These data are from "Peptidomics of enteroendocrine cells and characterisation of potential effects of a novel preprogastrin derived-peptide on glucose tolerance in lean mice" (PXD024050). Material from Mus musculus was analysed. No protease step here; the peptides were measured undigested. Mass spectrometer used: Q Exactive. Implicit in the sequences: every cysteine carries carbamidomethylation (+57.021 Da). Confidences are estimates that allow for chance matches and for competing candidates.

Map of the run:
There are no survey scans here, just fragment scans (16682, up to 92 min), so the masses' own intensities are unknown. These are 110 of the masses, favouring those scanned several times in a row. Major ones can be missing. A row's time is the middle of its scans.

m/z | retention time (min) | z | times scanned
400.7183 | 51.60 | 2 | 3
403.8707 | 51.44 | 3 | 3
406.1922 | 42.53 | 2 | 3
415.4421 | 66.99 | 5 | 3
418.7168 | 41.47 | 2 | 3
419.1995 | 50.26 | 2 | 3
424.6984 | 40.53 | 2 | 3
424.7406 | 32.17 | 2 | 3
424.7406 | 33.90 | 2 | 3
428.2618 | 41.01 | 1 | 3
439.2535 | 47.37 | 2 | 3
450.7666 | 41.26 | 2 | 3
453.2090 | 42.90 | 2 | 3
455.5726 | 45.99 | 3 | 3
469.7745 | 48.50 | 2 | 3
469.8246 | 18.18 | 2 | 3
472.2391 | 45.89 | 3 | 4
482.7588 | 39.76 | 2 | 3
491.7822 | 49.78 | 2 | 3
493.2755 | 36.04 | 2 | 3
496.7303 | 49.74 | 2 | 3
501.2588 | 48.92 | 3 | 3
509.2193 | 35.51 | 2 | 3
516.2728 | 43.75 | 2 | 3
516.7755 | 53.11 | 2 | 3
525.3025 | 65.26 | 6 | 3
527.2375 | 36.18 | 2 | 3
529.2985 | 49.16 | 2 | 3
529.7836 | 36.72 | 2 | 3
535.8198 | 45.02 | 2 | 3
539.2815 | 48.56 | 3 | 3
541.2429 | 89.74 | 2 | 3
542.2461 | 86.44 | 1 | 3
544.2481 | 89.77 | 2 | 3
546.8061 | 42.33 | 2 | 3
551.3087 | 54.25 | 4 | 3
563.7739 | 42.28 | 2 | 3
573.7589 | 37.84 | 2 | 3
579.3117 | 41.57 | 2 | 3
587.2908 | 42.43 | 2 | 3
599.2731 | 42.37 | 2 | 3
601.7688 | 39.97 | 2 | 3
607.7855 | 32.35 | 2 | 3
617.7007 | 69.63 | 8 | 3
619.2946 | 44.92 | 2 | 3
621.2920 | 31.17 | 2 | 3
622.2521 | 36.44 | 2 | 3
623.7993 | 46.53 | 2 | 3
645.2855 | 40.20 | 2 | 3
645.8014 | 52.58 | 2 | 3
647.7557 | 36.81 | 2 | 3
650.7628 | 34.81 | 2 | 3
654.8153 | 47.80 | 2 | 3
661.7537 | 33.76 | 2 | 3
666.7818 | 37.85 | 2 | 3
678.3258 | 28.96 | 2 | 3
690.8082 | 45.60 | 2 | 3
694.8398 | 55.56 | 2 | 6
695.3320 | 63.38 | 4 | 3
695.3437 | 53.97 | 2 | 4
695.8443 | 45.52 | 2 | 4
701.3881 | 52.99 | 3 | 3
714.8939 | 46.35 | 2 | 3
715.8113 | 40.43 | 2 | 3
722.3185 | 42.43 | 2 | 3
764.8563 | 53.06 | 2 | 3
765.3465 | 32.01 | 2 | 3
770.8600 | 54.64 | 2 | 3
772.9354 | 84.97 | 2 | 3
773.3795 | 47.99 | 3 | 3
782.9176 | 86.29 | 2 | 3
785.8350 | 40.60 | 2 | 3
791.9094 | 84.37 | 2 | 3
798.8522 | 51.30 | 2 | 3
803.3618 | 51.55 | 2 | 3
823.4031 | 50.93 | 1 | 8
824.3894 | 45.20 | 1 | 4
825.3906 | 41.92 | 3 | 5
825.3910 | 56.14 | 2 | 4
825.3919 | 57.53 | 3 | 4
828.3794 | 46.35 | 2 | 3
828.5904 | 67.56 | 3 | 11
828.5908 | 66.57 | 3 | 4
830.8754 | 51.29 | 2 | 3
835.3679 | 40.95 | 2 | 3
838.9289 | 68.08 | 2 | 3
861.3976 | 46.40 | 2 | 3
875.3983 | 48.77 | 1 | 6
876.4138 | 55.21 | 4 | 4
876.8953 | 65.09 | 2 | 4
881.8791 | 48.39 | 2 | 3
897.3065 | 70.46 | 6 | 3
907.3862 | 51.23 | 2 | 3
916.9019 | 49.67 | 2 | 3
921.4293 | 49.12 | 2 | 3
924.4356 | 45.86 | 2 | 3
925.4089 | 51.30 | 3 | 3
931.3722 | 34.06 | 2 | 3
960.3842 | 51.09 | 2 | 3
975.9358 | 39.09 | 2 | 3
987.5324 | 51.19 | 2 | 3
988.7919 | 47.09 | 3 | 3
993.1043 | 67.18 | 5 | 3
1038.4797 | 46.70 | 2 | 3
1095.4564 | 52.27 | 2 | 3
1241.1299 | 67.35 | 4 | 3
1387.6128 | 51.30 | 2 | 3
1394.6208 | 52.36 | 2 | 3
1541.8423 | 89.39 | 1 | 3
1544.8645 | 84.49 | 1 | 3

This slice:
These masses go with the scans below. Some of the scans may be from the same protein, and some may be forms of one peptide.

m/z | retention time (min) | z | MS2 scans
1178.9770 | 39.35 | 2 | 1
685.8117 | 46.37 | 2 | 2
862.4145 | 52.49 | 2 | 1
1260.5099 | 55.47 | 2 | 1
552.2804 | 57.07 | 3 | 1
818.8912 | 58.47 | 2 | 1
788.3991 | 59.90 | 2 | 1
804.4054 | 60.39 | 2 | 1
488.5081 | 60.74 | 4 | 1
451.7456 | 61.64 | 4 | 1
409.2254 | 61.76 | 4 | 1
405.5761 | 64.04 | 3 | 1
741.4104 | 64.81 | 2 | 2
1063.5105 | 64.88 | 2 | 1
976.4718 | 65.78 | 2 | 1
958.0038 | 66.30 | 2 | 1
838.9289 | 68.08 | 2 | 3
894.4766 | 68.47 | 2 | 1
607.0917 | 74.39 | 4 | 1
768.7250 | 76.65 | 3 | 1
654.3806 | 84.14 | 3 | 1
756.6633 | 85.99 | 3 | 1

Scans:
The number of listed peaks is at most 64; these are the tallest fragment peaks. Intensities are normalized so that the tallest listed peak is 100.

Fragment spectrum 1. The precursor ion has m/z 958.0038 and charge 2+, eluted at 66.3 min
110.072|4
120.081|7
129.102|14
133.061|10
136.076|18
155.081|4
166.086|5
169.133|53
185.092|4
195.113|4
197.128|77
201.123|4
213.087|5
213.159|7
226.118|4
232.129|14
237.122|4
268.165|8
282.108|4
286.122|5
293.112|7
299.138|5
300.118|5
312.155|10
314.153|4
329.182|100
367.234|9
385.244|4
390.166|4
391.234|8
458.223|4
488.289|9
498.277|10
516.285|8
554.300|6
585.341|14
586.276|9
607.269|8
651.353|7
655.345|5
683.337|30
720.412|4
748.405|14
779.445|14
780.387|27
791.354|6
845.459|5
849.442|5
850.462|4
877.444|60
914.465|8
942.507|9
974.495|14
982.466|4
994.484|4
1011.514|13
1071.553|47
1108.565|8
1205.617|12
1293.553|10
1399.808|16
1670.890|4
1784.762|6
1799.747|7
Peak assignments: 133.061 y1+ | 232.129 y2+ | 329.182 y3+ | 458.223 y4+ | 914.465 y8+ | 1011.514 y9+ | 1108.565 y10+ | 1205.617 y11+ | 213.159 b2+ | 516.285 b5+ | 312.155 y3-NH3+ | 994.484 y9-NH3+ | 498.277 b5-H2O+ | 488.289 a5+ | 390.166 int YEP | 391.234 int PPPV | 554.300 int PPPVY | 585.341 int PPPPPV | 651.353 int PPPPVY | 683.337 int PPPVYE | 136.076 immonium Y
Call: LVMTAPPPPPPPVYEPVN
ID confidence: almost certain, 99%
Protein: Ezrin (Ezr, P26040)

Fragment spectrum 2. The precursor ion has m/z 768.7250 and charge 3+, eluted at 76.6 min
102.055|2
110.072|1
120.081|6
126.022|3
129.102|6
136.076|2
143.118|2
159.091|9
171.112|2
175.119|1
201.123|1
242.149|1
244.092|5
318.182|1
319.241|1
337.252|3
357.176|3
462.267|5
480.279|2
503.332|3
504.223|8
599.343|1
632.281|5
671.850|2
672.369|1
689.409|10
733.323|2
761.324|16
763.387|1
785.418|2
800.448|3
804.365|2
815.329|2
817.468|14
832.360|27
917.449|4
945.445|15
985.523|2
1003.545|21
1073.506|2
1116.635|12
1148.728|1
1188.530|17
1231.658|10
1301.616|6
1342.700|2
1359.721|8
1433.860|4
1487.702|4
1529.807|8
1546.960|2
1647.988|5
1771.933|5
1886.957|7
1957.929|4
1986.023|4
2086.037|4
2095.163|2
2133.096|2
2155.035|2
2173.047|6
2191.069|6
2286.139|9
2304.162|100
Peak assignments: 503.332 y4+ | 689.409 y5+ | 817.468 y6+ | 1003.545 y7+ | 1116.635 y8+ | 1231.658 y9+ | 1359.721 y10+ | 504.223 b4+ | 632.281 b5+ | 761.324 b6+ | 832.360 b7+ | 945.445 b8+ | 1073.506 b9+ | 1188.530 b10+ | 1301.616 b11+ | 1487.702 b12+ | 1957.929 b15+ | 2086.037 b16+ | 2173.047 b17+ | 201.123 y2-H2O+ | 800.448 y6-NH3+ | 1342.700 y10-NH3+ | 671.850 y10-NH3++ | 815.329 b7-NH3+ | 2155.035 b17-H2O+ | 804.365 a7+ | 917.449 a8+ | 2304.162 p+ | 242.149 int IQ | 244.092 int DQ | 357.176 int IQD | 599.343 int QWRK | 102.055 immonium E | 159.091 immonium W
Call: RMTDQEAIQDLWQWRKSL
ID confidence: almost certain, 99%
Protein: Nucleophosmin (Npm1, Q61937)

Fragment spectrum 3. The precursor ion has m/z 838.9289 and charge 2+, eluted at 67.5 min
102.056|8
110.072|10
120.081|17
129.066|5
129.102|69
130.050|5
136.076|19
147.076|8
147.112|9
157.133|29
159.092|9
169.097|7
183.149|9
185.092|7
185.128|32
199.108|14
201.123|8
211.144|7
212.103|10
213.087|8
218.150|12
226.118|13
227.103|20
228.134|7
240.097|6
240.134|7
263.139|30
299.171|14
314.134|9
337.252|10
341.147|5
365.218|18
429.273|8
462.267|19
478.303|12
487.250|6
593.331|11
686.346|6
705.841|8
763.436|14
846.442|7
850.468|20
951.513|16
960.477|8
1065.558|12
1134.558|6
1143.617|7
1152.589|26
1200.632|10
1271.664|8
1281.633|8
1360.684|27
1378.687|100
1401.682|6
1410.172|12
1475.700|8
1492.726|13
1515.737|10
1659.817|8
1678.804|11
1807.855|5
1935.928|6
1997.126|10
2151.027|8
Peak assignments: 147.112 y1+ | 218.150 y2+ | 365.218 y3+ | 478.303 y4+ | 593.331 y5+ | 763.436 y7+ | 850.468 y8+ | 951.513 y9+ | 1065.558 y10+ | 1152.589 y11+ | 1281.633 y12+ | 1378.687 y13+ | 1492.726 y14+ | 185.128 b2+ | 299.171 b3+ | 129.102 y1-H2O+ | 201.123 y2-NH3+ | 1360.684 y13-H2O+ | 1475.700 y14-NH3+ | 157.133 a2+ | 199.108 int PE-CO | 212.103 int NP | 227.103 int PE | 228.134 int LN | 314.134 int PES | 341.147 int NPE | 102.056 immonium E | 120.081 immonium F
Call: ALNPESNTSGLDIFAK
ID confidence: almost certain, 99%
Protein: Chloride intracellular channel protein 1 (Clic1, Q9Z1Q5)

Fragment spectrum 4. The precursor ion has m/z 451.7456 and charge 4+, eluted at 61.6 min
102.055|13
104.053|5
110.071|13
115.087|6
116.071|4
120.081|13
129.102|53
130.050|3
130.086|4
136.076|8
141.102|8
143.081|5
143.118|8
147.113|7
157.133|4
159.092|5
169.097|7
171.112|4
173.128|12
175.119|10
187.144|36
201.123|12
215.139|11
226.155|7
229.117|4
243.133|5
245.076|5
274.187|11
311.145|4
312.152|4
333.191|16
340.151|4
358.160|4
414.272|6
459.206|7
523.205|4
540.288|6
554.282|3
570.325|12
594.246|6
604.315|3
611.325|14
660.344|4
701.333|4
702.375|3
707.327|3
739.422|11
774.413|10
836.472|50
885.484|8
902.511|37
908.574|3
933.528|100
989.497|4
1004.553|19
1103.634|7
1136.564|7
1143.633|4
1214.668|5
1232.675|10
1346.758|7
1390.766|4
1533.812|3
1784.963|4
Peak assignments: 175.119 y1+ | 274.187 y2+ | 540.288 y4+ | 611.325 y5+ | 739.422 y6+ | 836.472 y7+ | 933.528 y8+ | 1004.553 y9+ | 1103.634 y10+ | 1232.675 y11+ | 215.139 b2+ | 459.206 b4+ | 701.333 b6+ | 1214.668 y11-H2O+ | 554.282 b5-H2O+ | 187.144 a2+ | 141.102 int AP-CO | 143.118 int VA-CO | 169.097 int AP | 171.112 int VA | 201.123 int DI-CO | 226.155 int PK | 229.117 int DI | 243.133 int IE | 245.076 int ED | 340.151 int IED-H2O | 358.160 int IED | 660.344 int PPKAHE | 102.055 immonium E | 110.071 immonium H
Call: TIEDIEVAPPKAHEVR
ID confidence: almost certain, 98%
Protein: Alcohol dehydrogenase 1 (Adh1, P00329)

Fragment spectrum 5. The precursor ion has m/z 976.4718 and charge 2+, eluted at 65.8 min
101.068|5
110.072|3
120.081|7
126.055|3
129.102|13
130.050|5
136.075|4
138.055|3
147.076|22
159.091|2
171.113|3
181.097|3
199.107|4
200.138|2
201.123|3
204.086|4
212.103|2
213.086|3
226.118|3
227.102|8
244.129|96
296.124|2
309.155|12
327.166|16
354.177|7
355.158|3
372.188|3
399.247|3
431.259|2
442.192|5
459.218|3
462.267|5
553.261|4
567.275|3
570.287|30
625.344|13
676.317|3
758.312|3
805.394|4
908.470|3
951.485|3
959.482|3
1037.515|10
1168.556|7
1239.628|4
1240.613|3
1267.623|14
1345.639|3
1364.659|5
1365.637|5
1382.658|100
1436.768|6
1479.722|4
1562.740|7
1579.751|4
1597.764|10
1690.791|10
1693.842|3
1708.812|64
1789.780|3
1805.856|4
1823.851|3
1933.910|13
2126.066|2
Peak assignments: 147.076 y1+ | 244.129 y2+ | 372.188 y3+ | 570.287 y5+ | 1823.851 y15+ | 399.247 b3+ | 625.344 b5+ | 908.470 b7+ | 1037.515 b8+ | 1168.556 b9+ | 1267.623 b10+ | 1382.658 b11+ | 1479.722 b12+ | 1708.812 b14+ | 1805.856 b15+ | 130.050 y1-NH3+ | 226.118 y2-H2O+ | 227.102 y2-NH3+ | 354.177 y3-H2O+ | 355.158 y3-NH3+ | 553.261 y5-NH3+ | 1364.659 b11-H2O+ | 1365.637 b11-NH3+ | 1562.740 b13-H2O+ | 1690.791 b14-H2O+ | 1239.628 a10+ | 171.113 int PT-CO | 181.097 int PT-H2O | 199.107 int PT | 212.103 int NP | 213.086 int DP | 309.155 int PTQ-H2O | 327.166 int PTQ | 442.192 int DPTQ | 758.312 int PWEMVD | 159.091 immonium W
Call: KRNPEPWEMVDPTQPQ
ID confidence: almost certain, 99%
Protein: Normal mucosa of esophagus-specific gene 1 protein (Nmes1, Q810Q5)

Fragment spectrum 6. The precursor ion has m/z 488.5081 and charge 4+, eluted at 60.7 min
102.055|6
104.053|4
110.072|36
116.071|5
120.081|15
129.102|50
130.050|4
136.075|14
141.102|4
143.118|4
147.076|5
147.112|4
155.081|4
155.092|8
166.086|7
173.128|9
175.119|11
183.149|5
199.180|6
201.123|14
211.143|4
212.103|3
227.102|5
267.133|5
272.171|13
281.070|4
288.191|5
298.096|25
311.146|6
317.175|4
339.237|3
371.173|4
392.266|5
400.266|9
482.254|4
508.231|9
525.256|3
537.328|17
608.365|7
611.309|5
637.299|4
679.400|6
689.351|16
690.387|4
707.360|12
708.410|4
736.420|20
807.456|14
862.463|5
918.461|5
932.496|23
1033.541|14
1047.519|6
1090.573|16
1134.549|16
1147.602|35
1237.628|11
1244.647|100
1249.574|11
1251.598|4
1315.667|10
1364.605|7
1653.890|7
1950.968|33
Peak assignments: 175.119 y1+ | 272.171 y2+ | 400.266 y3+ | 537.328 y4+ | 608.365 y5+ | 679.400 y6+ | 736.420 y7+ | 807.456 y8+ | 1033.541 y10+ | 1090.573 y11+ | 1147.602 y12+ | 1244.647 y13+ | 1315.667 y14+ | 298.096 b2+ | 508.231 b4+ | 707.360 b6+ | 918.461 b9+ | 689.351 b6-H2O+ | 155.081 int PG | 183.149 int PL-CO | 211.143 int PL | 212.103 int PGG | 227.102 int PE | 339.237 int PLK | 371.173 int CPL | 102.055 immonium E | 110.072 immonium H
Call: HCPLKAPGGPEAGAAHKPR
ID confidence: almost certain, 99%
Protein: RIKEN cDNA 2200002D01 gene (2200002D01Rik, Q9D809)

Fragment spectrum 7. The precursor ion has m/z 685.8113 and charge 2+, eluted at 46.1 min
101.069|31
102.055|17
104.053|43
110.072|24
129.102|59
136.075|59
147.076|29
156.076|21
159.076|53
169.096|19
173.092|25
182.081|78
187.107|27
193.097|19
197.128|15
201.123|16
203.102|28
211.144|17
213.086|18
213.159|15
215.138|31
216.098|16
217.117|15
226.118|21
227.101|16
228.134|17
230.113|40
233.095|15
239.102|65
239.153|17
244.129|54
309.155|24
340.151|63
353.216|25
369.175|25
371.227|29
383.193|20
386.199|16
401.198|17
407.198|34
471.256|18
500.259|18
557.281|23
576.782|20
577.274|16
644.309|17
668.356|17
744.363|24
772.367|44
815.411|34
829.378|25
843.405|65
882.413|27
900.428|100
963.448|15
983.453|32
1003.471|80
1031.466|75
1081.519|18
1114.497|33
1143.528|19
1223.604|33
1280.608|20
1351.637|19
Peak assignments: 182.081 y1+ | 239.102 y2+ | 340.151 y3+ | 159.076 b2+ | 557.281 b6+ | 644.309 b7+ | 772.367 b8+ | 843.405 b9+ | 900.428 b10+ | 1031.466 b11+ | 882.413 b10-H2O+ | 1114.497 b12-H2O+ | 815.411 a9+ | 1003.471 a11+ | 216.098 int GAS | 101.069 immonium Q | 104.053 immonium M | 136.075 immonium Y
Call: GTNRGASQAGMTGY
ID confidence: almost certain, 99%
Protein: Transgelin-2 (Tagln2, Q9WVA4)

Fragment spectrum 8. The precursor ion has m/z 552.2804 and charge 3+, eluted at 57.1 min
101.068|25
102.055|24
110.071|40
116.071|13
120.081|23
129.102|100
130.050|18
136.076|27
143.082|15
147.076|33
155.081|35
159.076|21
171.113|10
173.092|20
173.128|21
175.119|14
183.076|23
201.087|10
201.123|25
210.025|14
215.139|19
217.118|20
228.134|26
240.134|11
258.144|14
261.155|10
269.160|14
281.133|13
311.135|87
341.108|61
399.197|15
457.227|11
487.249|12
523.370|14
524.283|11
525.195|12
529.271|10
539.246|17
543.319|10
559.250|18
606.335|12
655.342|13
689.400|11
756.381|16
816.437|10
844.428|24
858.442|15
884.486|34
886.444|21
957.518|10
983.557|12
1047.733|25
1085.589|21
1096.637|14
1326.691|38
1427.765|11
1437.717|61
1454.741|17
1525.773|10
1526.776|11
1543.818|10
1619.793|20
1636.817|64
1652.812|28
Peak assignments: 269.160 y2+ | 655.342 y5+ | 756.381 y6+ | 884.486 y7+ | 983.557 y8+ | 1096.637 y9+ | 606.335 y10++ | 1326.691 y11+ | 1454.741 y12+ | 1525.773 y13+ | 201.087 b2+ | 1437.717 y12-NH3+ | 183.076 b2-H2O+ | 311.135 b3-H2O+ | 102.055 a1+ | 173.092 a2+ | 110.071 immonium H | 1526.776 y13+ 13C
Call: EAQDDLVKTKEELH
ID confidence: almost certain, 99%
Protein: Ezrin (Ezr, P26040)

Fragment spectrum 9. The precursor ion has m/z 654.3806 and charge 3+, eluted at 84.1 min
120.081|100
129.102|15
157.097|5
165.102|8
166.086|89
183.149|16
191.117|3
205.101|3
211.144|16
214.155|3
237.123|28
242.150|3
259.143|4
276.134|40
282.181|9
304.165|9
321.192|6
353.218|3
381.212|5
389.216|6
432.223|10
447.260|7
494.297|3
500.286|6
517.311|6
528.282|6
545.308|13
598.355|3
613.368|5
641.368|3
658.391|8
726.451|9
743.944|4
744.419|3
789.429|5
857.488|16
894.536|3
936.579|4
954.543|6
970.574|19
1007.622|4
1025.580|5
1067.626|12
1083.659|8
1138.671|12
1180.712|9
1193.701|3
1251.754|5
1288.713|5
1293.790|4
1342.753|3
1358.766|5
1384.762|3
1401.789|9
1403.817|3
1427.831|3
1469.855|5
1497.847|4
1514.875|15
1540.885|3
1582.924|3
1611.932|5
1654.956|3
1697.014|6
Peak assignments: 166.086 y1+ | 237.123 y2+ | 447.260 y4+ | 157.097 b2+ | 304.165 b3+ | 432.223 b4+ | 545.308 b5+ | 658.391 b6+ | 789.429 b7+ | 1288.713 b11+ | 1401.789 b12+ | 1514.875 b13+ | 1611.932 b14+ | 528.282 b5-NH3+ | 641.368 b6-NH3+ | 1384.762 b12-NH3+ | 1497.847 b13-NH3+ | 129.102 a2+ | 517.311 a5+ | 183.149 int IP-CO | 211.144 int IP | 214.155 int QI-CO | 242.150 int QI | 276.134 int FQ | 282.181 int PLA | 389.216 int FQI | 500.286 int KNKE | 120.081 immonium F
Call: GVFQILMKNKELIPLAF
ID confidence: almost certain, 99%
Protein: Normal mucosa of esophagus-specific gene 1 protein (Nmes1, Q810Q5)

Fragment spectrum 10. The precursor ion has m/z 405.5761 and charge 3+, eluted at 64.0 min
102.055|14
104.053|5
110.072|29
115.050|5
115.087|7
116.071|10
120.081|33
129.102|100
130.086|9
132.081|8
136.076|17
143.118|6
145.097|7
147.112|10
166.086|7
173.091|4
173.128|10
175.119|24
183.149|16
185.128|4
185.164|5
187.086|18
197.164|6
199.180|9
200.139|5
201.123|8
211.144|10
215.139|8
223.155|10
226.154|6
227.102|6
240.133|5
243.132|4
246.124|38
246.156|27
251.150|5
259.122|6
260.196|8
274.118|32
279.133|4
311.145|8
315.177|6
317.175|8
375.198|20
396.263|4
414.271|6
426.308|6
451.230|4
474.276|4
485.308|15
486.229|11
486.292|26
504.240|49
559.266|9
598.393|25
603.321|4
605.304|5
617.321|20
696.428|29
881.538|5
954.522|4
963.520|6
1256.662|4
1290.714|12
Peak assignments: 175.119 y1+ | 246.156 y2+ | 375.198 y3+ | 504.240 y4+ | 617.321 y5+ | 173.091 b2+ | 414.271 b4+ | 485.308 b5+ | 598.393 b6+ | 486.229 y4-H2O+ | 396.263 b4-H2O+ | 145.097 a2+ | 426.308 int KIAL | 102.055 immonium E
Call: TAKIALLEEAR
ID confidence: almost certain, 99%
Protein: Ezrin (Ezr, P26040)

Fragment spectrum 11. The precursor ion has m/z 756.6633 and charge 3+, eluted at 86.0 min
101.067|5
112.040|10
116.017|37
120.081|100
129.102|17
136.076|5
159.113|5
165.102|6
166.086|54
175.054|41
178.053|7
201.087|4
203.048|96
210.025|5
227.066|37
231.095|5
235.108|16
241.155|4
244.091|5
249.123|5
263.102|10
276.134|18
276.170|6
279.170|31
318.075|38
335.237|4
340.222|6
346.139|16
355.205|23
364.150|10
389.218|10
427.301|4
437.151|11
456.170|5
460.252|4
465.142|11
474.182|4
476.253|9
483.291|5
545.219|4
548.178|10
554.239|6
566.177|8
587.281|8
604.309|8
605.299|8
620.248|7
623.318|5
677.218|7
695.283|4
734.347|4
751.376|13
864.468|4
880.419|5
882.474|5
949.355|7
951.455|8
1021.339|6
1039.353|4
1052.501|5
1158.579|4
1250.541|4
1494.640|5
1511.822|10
Peak assignments: 166.086 y1+ | 279.170 y2+ | 882.474 y7+ | 1158.579 y9+ | 203.048 b1+ | 318.075 b2+ | 465.142 b3+ | 389.218 y3-H2O+ | 864.468 y7-H2O+ | 548.178 b4-H2O+ | 677.218 b5-H2O+ | 175.054 a1+ | 437.151 a3+ | 201.087 int AE | 231.095 int TE | 235.108 int DF-CO | 244.091 int DQ | 249.123 int FT | 263.102 int DF | 276.134 int FQ | 276.170 int FK | 346.139 int DFT-H2O | 364.150 int DFT | 460.252 int AFQL | 474.182 int TEDQ | 476.253 int AEFK | 120.081 immonium F
Call: (ac)-CDFTEDQTAEFKEAFQLF
ID confidence: highly likely, 90%
Protein: Myosin light polypeptide 6 (Myl6, Q60605)

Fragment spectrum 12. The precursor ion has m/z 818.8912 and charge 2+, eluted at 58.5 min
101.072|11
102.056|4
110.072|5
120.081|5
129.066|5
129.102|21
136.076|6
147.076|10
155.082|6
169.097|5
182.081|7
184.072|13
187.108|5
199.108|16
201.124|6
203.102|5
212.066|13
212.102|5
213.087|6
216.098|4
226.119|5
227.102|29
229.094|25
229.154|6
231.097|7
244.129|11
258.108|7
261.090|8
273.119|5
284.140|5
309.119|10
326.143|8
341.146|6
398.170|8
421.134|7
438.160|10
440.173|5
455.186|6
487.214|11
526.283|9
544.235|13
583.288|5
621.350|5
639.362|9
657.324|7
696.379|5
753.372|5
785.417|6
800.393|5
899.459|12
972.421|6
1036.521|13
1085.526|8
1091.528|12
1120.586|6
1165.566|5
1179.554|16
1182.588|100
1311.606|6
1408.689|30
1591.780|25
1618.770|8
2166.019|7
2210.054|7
Peak assignments: 147.076 y1+ | 487.214 y4+ | 544.235 y5+ | 657.324 y6+ | 785.417 y7+ | 899.459 y8+ | 1085.526 y9+ | 1182.588 y10+ | 1408.689 y12+ | 229.094 b2+ | 326.143 b3+ | 455.186 b4+ | 129.066 y1-H2O+ | 258.108 y2-H2O+ | 1165.566 y10-NH3+ | 583.288 y10-NH3++ | 212.066 b2-NH3+ | 309.119 b3-NH3+ | 438.160 b4-NH3+ | 155.082 int GP | 199.108 int PE-CO | 212.102 int NP | 227.102 int PE | 284.140 int PW | 341.146 int NPE | 639.362 int PWNKL | 696.379 int PWNKLG | 101.072 immonium Q | 102.056 immonium E
Call: NNPEPWNKLGPNEQ
ID confidence: almost certain, 99%
Protein: Cytochrome c oxidase subunit NDUFA4 (Ndufa4, Q62425)

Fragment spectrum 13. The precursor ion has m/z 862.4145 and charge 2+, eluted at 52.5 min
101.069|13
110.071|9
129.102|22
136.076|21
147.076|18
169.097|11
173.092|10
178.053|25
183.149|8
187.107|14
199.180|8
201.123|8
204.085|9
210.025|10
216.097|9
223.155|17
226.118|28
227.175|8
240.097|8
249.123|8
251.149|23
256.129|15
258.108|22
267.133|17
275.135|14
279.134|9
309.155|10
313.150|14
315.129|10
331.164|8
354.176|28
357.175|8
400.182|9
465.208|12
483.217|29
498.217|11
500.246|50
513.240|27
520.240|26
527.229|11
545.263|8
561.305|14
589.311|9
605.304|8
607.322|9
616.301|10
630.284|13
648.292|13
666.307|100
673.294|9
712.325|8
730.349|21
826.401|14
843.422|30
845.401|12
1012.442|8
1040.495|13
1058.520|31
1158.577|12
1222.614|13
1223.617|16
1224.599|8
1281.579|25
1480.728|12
Peak assignments: 267.133 y2+ | 498.217 y5+ | 666.307 y7+ | 545.263 b5+ | 730.349 b7+ | 843.422 b8+ | 1058.520 b10+ | 249.123 y2-H2O+ | 648.292 y7-H2O+ | 400.182 b4-NH3+ | 826.401 b8-NH3+ | 216.097 int ASG | 256.129 int PAS | 313.150 int SQP | 101.069 immonium Q
Call: SNSKQNAISQPASGSTF
ID confidence: highly likely, 90%
Protein: Ubiquitin-associated protein 2-like (Ubap2l, Q80X50)

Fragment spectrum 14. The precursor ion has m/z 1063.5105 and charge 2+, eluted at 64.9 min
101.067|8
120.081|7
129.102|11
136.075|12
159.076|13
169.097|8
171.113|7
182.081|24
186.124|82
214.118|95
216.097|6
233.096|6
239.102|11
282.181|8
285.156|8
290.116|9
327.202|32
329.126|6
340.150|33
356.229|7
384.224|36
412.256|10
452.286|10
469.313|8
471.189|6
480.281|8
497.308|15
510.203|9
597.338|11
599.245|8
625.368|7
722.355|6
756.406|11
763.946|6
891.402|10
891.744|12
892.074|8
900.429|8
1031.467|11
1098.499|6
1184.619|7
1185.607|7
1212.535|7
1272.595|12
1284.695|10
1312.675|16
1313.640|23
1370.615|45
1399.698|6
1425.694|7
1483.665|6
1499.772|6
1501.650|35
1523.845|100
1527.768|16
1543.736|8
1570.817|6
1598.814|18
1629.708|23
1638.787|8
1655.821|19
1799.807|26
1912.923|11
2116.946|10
Against scan 7, the neutral mass is about 755.40 Da heavier. Shared peaks include scan 7's y1+, y2+ and y3+. Moved by the same mass: scan 7's b6+ to 1312.675 (b13+ here), b7+ to 1399.698 (b14+ here), b8+ to 1527.768 (b15+ here), b9+ to 1598.814 (b16+ here), b10+ to 1655.821 (b17+ here).
Peak assignments: 182.081 y1+ | 239.102 y2+ | 340.150 y3+ | 471.189 y4+ | 599.245 y6+ | 1098.499 y11+ | 1212.535 y12+ | 1370.615 y14+ | 1501.650 y15+ | 1629.708 y16+ | 1799.807 y18+ | 214.118 b2+ | 327.202 b3+ | 384.224 b4+ | 497.308 b5+ | 625.368 b6+ | 756.406 b7+ | 1184.619 b11+ | 1312.675 b13+ | 1399.698 b14+ | 1527.768 b15+ | 1598.814 b16+ | 1655.821 b17+ | 510.203 y5-H2O+ | 891.402 y18-H2O++ | 480.281 b5-NH3+ | 1638.787 b17-NH3+ | 186.124 a2+ | 356.229 a4+ | 469.313 a5+ | 1499.772 a15+ | 1570.817 a16+ | 159.076 int GT | 171.113 int IG | 216.097 int TN | 233.096 int MT | 290.116 int MGT | 412.256 int IGLQ | 136.075 immonium Y
Call: NVIGLQMGTNRGASQAGMTGY
ID confidence: almost certain, 99%
Protein: Transgelin-2 (Tagln2, Q9WVA4)

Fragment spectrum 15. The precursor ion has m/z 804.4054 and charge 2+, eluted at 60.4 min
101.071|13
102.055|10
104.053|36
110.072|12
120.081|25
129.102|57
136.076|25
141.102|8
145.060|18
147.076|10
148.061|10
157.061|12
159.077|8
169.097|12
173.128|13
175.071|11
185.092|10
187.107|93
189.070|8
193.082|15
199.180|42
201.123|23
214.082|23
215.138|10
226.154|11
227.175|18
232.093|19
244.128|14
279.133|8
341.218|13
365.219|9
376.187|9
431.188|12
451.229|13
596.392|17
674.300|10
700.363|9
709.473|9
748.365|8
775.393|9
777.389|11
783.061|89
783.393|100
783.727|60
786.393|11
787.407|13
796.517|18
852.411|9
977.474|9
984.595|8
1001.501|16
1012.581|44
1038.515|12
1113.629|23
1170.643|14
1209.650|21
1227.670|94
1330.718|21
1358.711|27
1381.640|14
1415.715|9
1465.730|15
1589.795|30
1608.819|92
Peak assignments: 193.082 y2+ | 1381.640 y14+ | 227.175 b2+ | 341.218 b3+ | 596.392 b5+ | 709.473 b6+ | 1012.581 b9+ | 1113.629 b10+ | 1170.643 b11+ | 1227.670 b12+ | 1358.711 b13+ | 1415.715 b14+ | 175.071 y2-H2O+ | 232.093 y3-H2O+ | 1209.650 b12-H2O+ | 199.180 a2+ | 1330.718 a13+ | 102.055 immonium E | 104.053 immonium M
Call: LINVRLSSETGGMGSS
ID confidence: almost certain, 99%
Protein: Poly(rC)-binding protein 2 (Pcbp2, Q61990)

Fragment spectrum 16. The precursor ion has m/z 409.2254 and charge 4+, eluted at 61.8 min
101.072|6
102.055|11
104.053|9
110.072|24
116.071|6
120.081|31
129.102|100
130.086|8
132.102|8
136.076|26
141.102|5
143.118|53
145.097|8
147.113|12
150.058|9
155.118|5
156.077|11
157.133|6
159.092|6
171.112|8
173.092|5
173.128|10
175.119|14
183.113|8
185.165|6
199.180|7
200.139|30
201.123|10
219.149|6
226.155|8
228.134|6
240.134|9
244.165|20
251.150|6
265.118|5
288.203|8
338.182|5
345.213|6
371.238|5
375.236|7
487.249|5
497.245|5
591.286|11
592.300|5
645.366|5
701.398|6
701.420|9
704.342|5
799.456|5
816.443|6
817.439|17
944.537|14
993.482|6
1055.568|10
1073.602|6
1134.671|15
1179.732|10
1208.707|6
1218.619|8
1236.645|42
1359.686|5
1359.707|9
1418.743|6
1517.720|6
Peak assignments: 147.113 y1+ | 244.165 y2+ | 345.213 y3+ | 701.420 y6+ | 816.443 y7+ | 944.537 y8+ | 1236.645 y10+ | 171.112 b2+ | 129.102 y1-H2O+ | 130.086 y1-NH3+ | 226.155 y2-H2O+ | 1055.568 y9-H2O+ | 143.118 a2+ | 817.439 p++ | 487.249 int KDDK | 102.055 immonium E | 136.076 immonium Y
Call: GLNIYEKDDKLTPK
ID confidence: almost certain, 99%
Protein: Ezrin (Ezr, P26040)

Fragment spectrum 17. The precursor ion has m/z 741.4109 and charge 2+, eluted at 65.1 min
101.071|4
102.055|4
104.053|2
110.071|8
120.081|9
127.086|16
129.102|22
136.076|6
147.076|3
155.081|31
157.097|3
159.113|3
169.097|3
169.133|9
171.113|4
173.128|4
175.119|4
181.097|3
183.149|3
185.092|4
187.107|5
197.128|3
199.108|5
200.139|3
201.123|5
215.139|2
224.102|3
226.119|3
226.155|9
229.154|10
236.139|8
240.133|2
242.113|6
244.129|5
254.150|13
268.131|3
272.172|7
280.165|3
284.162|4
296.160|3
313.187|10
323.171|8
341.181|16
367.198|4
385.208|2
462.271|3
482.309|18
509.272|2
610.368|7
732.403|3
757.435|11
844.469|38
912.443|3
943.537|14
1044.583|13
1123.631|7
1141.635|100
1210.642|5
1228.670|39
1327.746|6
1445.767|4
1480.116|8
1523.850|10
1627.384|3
Peak assignments: 175.119 y1+ | 272.172 y2+ | 482.309 y4+ | 610.368 y5+ | 757.435 y6+ | 844.469 y7+ | 943.537 y8+ | 1044.583 y9+ | 1141.635 y10+ | 1228.670 y11+ | 1327.746 y12+ | 155.081 b2+ | 254.150 b3+ | 341.181 b4+ | 1210.642 b12+ | 1123.631 y10-H2O+ | 236.139 b3-H2O+ | 323.171 b4-H2O+ | 127.086 a2+ | 226.155 a3+ | 313.187 a4+ | 732.403 p-H2O++ | 157.097 int SP-CO | 159.113 int VS-CO | 169.097 int VS-H2O | 169.133 int PV-CO | 171.113 int PT-CO | 173.128 int TV-CO | 181.097 int PT-H2O | 185.092 int SP | 187.107 int VS | 197.128 int PV | 199.108 int PT | 201.123 int TV | 226.119 int QP | 284.162 int PVS | 385.208 int VSPT | 101.071 immonium Q | 120.081 immonium F
Call: GPVSPTVSFQPLPR
ID confidence: almost certain, 99%
Protein: Mitochondrial antiviral-signaling protein (Mavs, Q8VCF0)

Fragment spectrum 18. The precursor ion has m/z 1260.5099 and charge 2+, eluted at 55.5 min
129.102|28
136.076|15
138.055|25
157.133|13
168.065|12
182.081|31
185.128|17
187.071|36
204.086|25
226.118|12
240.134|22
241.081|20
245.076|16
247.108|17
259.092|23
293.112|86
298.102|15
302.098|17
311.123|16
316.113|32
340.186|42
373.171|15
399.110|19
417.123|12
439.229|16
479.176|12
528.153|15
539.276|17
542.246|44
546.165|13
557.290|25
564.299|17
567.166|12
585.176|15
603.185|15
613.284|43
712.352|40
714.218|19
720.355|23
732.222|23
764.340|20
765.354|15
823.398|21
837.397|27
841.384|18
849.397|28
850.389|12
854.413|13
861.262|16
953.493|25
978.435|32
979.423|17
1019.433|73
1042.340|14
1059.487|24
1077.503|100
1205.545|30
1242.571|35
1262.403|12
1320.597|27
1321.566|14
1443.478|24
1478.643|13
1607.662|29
Peak assignments: 182.081 y1+ | 311.123 y2+ | 1042.340 y9+ | 1443.478 y14+ | 185.128 b2+ | 557.290 b5+ | 720.355 b6+ | 849.397 b7+ | 978.435 b8+ | 1077.503 b9+ | 1205.545 b11+ | 1320.597 b12+ | 1478.643 b14+ | 293.112 y2-H2O+ | 479.176 y4-H2O+ | 539.276 b5-H2O+ | 1059.487 b9-H2O+ | 157.133 a2+ | 298.102 int EGE-H2O | 302.098 int EGD | 316.113 int EGE | 373.171 int EKD | 417.123 int EGDD | 136.076 immonium Y
Call: ALEKDYEEVGADSAEGDDEGEEY
ID confidence: almost certain, 99%
Protein: Tubulin alpha-1C chain (Tuba1c, P68373)

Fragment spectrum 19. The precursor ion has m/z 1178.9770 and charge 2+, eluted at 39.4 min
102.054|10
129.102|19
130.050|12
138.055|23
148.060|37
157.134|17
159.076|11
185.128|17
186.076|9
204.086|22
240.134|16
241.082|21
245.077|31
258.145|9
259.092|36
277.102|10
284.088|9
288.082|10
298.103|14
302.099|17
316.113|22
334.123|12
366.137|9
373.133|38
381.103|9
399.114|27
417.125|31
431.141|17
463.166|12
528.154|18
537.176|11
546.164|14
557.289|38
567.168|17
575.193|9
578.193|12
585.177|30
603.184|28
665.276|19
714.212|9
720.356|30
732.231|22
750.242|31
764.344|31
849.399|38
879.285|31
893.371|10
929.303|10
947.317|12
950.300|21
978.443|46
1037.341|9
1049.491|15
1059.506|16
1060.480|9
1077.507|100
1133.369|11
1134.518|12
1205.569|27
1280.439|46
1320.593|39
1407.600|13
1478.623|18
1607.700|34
Compared with scan 18, the neutral mass is about 163.07 Da lighter. Recurring here: scan 18's b2+, b5+, b6+, b7+, b8+, b9+, b11+ and b12+. Shifted by that mass: scan 18's y2+ to 148.060 (y1+ here), y9+ to 879.285 (y8+ here), y14+ to 1280.439 (y13+ here).
Peak assignments: 148.060 y1+ | 277.102 y2+ | 334.123 y3+ | 463.166 y4+ | 578.193 y5+ | 750.242 y7+ | 879.285 y8+ | 1037.341 y10+ | 1280.439 y13+ | 185.128 b2+ | 557.289 b5+ | 720.356 b6+ | 849.399 b7+ | 978.443 b8+ | 1077.507 b9+ | 1134.518 b10+ | 1205.569 b11+ | 1320.593 b12+ | 1607.700 b15+ | 130.050 y1-H2O+ | 259.092 y2-H2O+ | 316.113 y3-H2O+ | 732.231 y7-H2O+ | 1059.506 b9-H2O+ | 1060.480 b9-NH3+ | 157.134 a2+ | 159.076 int SA | 240.134 int EK-H2O | 245.077 int DE | 258.145 int EK | 284.088 int EGD-H2O | 288.082 int GDD | 302.099 int EGD | 373.133 int AEGD | 417.125 int EGDD | 431.141 int DEGE | 102.054 immonium E
Call: ALEKDYEEVGADSAEGDDEGEE
ID confidence: almost certain, 99%
Protein: Tubulin alpha-1C chain (Tuba1c, P68373)

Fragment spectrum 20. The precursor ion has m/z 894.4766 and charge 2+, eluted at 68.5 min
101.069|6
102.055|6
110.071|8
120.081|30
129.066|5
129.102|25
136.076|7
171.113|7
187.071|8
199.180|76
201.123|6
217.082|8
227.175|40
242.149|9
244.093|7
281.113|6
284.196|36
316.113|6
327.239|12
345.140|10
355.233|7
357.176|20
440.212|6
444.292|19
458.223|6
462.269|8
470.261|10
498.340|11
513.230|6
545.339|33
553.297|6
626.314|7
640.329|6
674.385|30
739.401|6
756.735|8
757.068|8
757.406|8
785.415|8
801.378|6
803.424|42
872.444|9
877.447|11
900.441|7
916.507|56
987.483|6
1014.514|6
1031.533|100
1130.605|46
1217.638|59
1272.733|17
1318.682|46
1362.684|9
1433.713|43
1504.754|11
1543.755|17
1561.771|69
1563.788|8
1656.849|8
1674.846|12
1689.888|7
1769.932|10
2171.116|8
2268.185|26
Peak assignments: 444.292 y4+ | 545.339 y5+ | 674.385 y6+ | 803.424 y7+ | 916.507 y8+ | 1031.533 y9+ | 1130.605 y10+ | 1217.638 y11+ | 1318.682 y12+ | 1433.713 y13+ | 1504.754 y14+ | 1561.771 y15+ | 1674.846 y16+ | 227.175 b2+ | 284.196 b3+ | 355.233 b4+ | 470.261 b5+ | 757.406 b8+ | 872.444 b9+ | 1656.849 b16+ | 785.415 y7-H2O+ | 1014.514 y9-NH3+ | 1543.755 y15-H2O+ | 553.297 b6-H2O+ | 640.329 b7-H2O+ | 739.401 b8-H2O+ | 199.180 a2+ | 327.239 a4+ | 129.066 int GA | 171.113 int LG | 187.071 int AD | 217.082 int DT | 242.149 int LGA | 244.093 int GAD | 345.140 int GADT | 357.176 int LGAD | 102.055 immonium E
Call: ILGADTSVDLEETGRVL
ID confidence: almost certain, 99%
Protein: ATP synthase F(1) complex subunit alpha, mitochondrial (Atp5f1a, Q03265)

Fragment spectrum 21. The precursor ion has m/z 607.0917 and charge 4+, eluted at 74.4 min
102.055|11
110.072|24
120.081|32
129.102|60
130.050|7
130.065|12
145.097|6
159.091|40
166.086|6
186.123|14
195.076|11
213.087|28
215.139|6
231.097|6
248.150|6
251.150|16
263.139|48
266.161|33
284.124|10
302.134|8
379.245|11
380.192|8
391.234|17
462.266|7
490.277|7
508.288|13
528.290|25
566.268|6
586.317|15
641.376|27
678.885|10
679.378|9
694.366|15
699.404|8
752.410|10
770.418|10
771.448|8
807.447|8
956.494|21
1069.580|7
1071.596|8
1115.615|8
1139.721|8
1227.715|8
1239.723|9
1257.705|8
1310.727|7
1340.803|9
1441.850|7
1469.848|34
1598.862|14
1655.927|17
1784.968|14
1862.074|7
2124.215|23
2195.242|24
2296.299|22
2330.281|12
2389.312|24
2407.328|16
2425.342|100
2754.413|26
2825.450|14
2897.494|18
Peak assignments: 166.086 y1+ | 263.139 y2+ | 391.234 y3+ | 528.290 y4+ | 641.376 y5+ | 770.418 y6+ | 956.494 y7+ | 1069.580 y8+ | 1310.727 y11+ | 1598.862 y13+ | 2124.215 y18+ | 2195.242 y19+ | 2296.299 y20+ | 130.050 b1+ | 231.097 b2+ | 302.134 b3+ | 586.317 b6+ | 699.404 b7+ | 1115.615 b10+ | 1257.705 b12+ | 678.885 b13++ | 1469.848 b14+ | 1655.927 b15+ | 1784.968 b16+ | 752.410 y6-H2O+ | 213.087 b2-H2O+ | 284.124 b3-H2O+ | 102.055 a1+ | 1441.850 a14+ | 2425.342 p+ | 186.123 int GK | 251.150 int LH | 266.161 int HK | 379.245 int LHK | 380.192 int ELH | 508.288 int ELHK | 566.268 int WELH | 110.072 immonium H | 120.081 immonium F | 159.091 immonium W
Call: (ac)-STAGKVIKCKAAVLWELHKPF
ID confidence: almost certain, 99%
Protein: Alcohol dehydrogenase 1 (Adh1, P00329)

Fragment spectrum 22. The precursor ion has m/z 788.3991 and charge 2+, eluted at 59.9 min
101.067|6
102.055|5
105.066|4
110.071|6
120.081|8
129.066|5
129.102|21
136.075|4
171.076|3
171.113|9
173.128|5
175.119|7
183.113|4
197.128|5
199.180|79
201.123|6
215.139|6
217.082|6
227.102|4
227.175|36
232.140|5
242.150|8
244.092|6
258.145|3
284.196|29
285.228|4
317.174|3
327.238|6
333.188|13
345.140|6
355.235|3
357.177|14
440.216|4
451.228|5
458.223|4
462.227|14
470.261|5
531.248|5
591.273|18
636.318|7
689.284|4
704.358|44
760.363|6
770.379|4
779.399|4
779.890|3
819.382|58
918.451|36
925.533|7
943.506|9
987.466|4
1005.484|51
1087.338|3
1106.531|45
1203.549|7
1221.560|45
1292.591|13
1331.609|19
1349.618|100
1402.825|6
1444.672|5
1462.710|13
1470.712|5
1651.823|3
Against scan 20, the neutral mass is about 212.15 Da lighter. Shared peaks include that scan's b2+, b3+, b4+ and b5+. Shifted by that mass: scan 20's y4+ to 232.140 (y2+ here), y5+ to 333.188 (y3+ here), y6+ to 462.227 (y4+ here), y7+ to 591.273 (y5+ here), y8+ to 704.358 (y6+ here).
Peak assignments: 175.119 y1+ | 232.140 y2+ | 333.188 y3+ | 462.227 y4+ | 591.273 y5+ | 704.358 y6+ | 819.382 y7+ | 918.451 y8+ | 1005.484 y9+ | 1106.531 y10+ | 1221.560 y11+ | 1292.591 y12+ | 1349.618 y13+ | 1462.710 y14+ | 227.175 b2+ | 284.196 b3+ | 355.235 b4+ | 470.261 b5+ | 987.466 y9-H2O+ | 1203.549 y11-H2O+ | 1331.609 y13-H2O+ | 199.180 a2+ | 327.238 a4+ | 129.066 int GA | 171.113 int LG | 217.082 int DT | 242.150 int LGA | 244.092 int GAD | 345.140 int GADT | 357.177 int LGAD | 102.055 immonium E
Call: ILGADTSVDLEETGR
ID confidence: almost certain, 99%
Protein: ATP synthase F(1) complex subunit alpha, mitochondrial (Atp5f1a, Q03265)

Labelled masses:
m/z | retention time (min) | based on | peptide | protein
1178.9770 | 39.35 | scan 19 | ALEKDYEEVGADSAEGDDEGEE | Tuba1c
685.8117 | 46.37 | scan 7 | GTNRGASQAGMTGY | Tagln2
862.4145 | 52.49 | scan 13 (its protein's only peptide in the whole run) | SNSKQNAISQPASGSTF | Ubap2l (rests on one peptide)
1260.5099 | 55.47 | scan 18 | ALEKDYEEVGADSAEGDDEGEEY | Tuba1c
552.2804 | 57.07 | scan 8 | EAQDDLVKTKEELH | Ezr
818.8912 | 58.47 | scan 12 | NNPEPWNKLGPNEQ | Ndufa4
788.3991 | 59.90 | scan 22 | ILGADTSVDLEETGR | Atp5f1a
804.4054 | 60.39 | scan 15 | LINVRLSSETGGMGSS | Pcbp2
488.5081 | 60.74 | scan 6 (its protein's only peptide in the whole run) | HCPLKAPGGPEAGAAHKPR | RIKEN cDNA 2200002D01 gene (Q9D809) (rests on one peptide)
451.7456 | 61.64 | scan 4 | TIEDIEVAPPKAHEVR | Adh1
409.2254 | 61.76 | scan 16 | GLNIYEKDDKLTPK | Ezr
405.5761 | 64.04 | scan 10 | TAKIALLEEAR | Ezr
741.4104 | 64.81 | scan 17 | GPVSPTVSFQPLPR | Mavs
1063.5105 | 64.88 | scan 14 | NVIGLQMGTNRGASQAGMTGY | Tagln2
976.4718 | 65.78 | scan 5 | KRNPEPWEMVDPTQPQ | Nmes1
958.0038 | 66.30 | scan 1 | LVMTAPPPPPPPVYEPVN | Ezr
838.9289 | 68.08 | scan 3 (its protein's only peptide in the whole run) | ALNPESNTSGLDIFAK | Clic1 (rests on one peptide)
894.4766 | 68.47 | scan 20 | ILGADTSVDLEETGRVL | Atp5f1a
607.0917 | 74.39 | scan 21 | (ac)-STAGKVIKCKAAVLWELHKPF | Adh1
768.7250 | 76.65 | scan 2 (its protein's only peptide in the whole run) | RMTDQEAIQDLWQWRKSL | Npm1 (rests on one peptide)
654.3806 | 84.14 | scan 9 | GVFQILMKNKELIPLAF | Nmes1
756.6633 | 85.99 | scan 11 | (ac)-CDFTEDQTAEFKEAFQLF | Myl6

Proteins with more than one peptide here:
- Scans 1, 8, 10 and 16: 4 peptides of Ezrin (Ezr, P26040). These scans cover residues 224-237, 425-435 and 451-482 of its 586 residues.
- Scans 4 and 21: 2 peptides of Alcohol dehydrogenase 1 (Adh1, P00329). These scans cover residues 2-38 of its 375 residues.
- Scans 5 and 9: 2 peptides of Normal mucosa of esophagus-specific gene 1 protein (Nmes1, Q810Q5). These scans cover residues 2-18 and 45-60 of its 83 residues.
- Scans 7 and 14: 2 peptides of Transgelin-2 (Tagln2, Q9WVA4). These scans cover residues 172-192 of its 199 residues.
- Scans 18 and 19: 2 peptides of Tubulin alpha-1C chain (Tuba1c, P68373). These scans cover residues 427-449 of its 449 residues.
- Scans 20 and 22: 2 peptides of ATP synthase F(1) complex subunit alpha, mitochondrial (Atp5f1a, Q03265). These scans cover residues 59-75 of its 553 residues.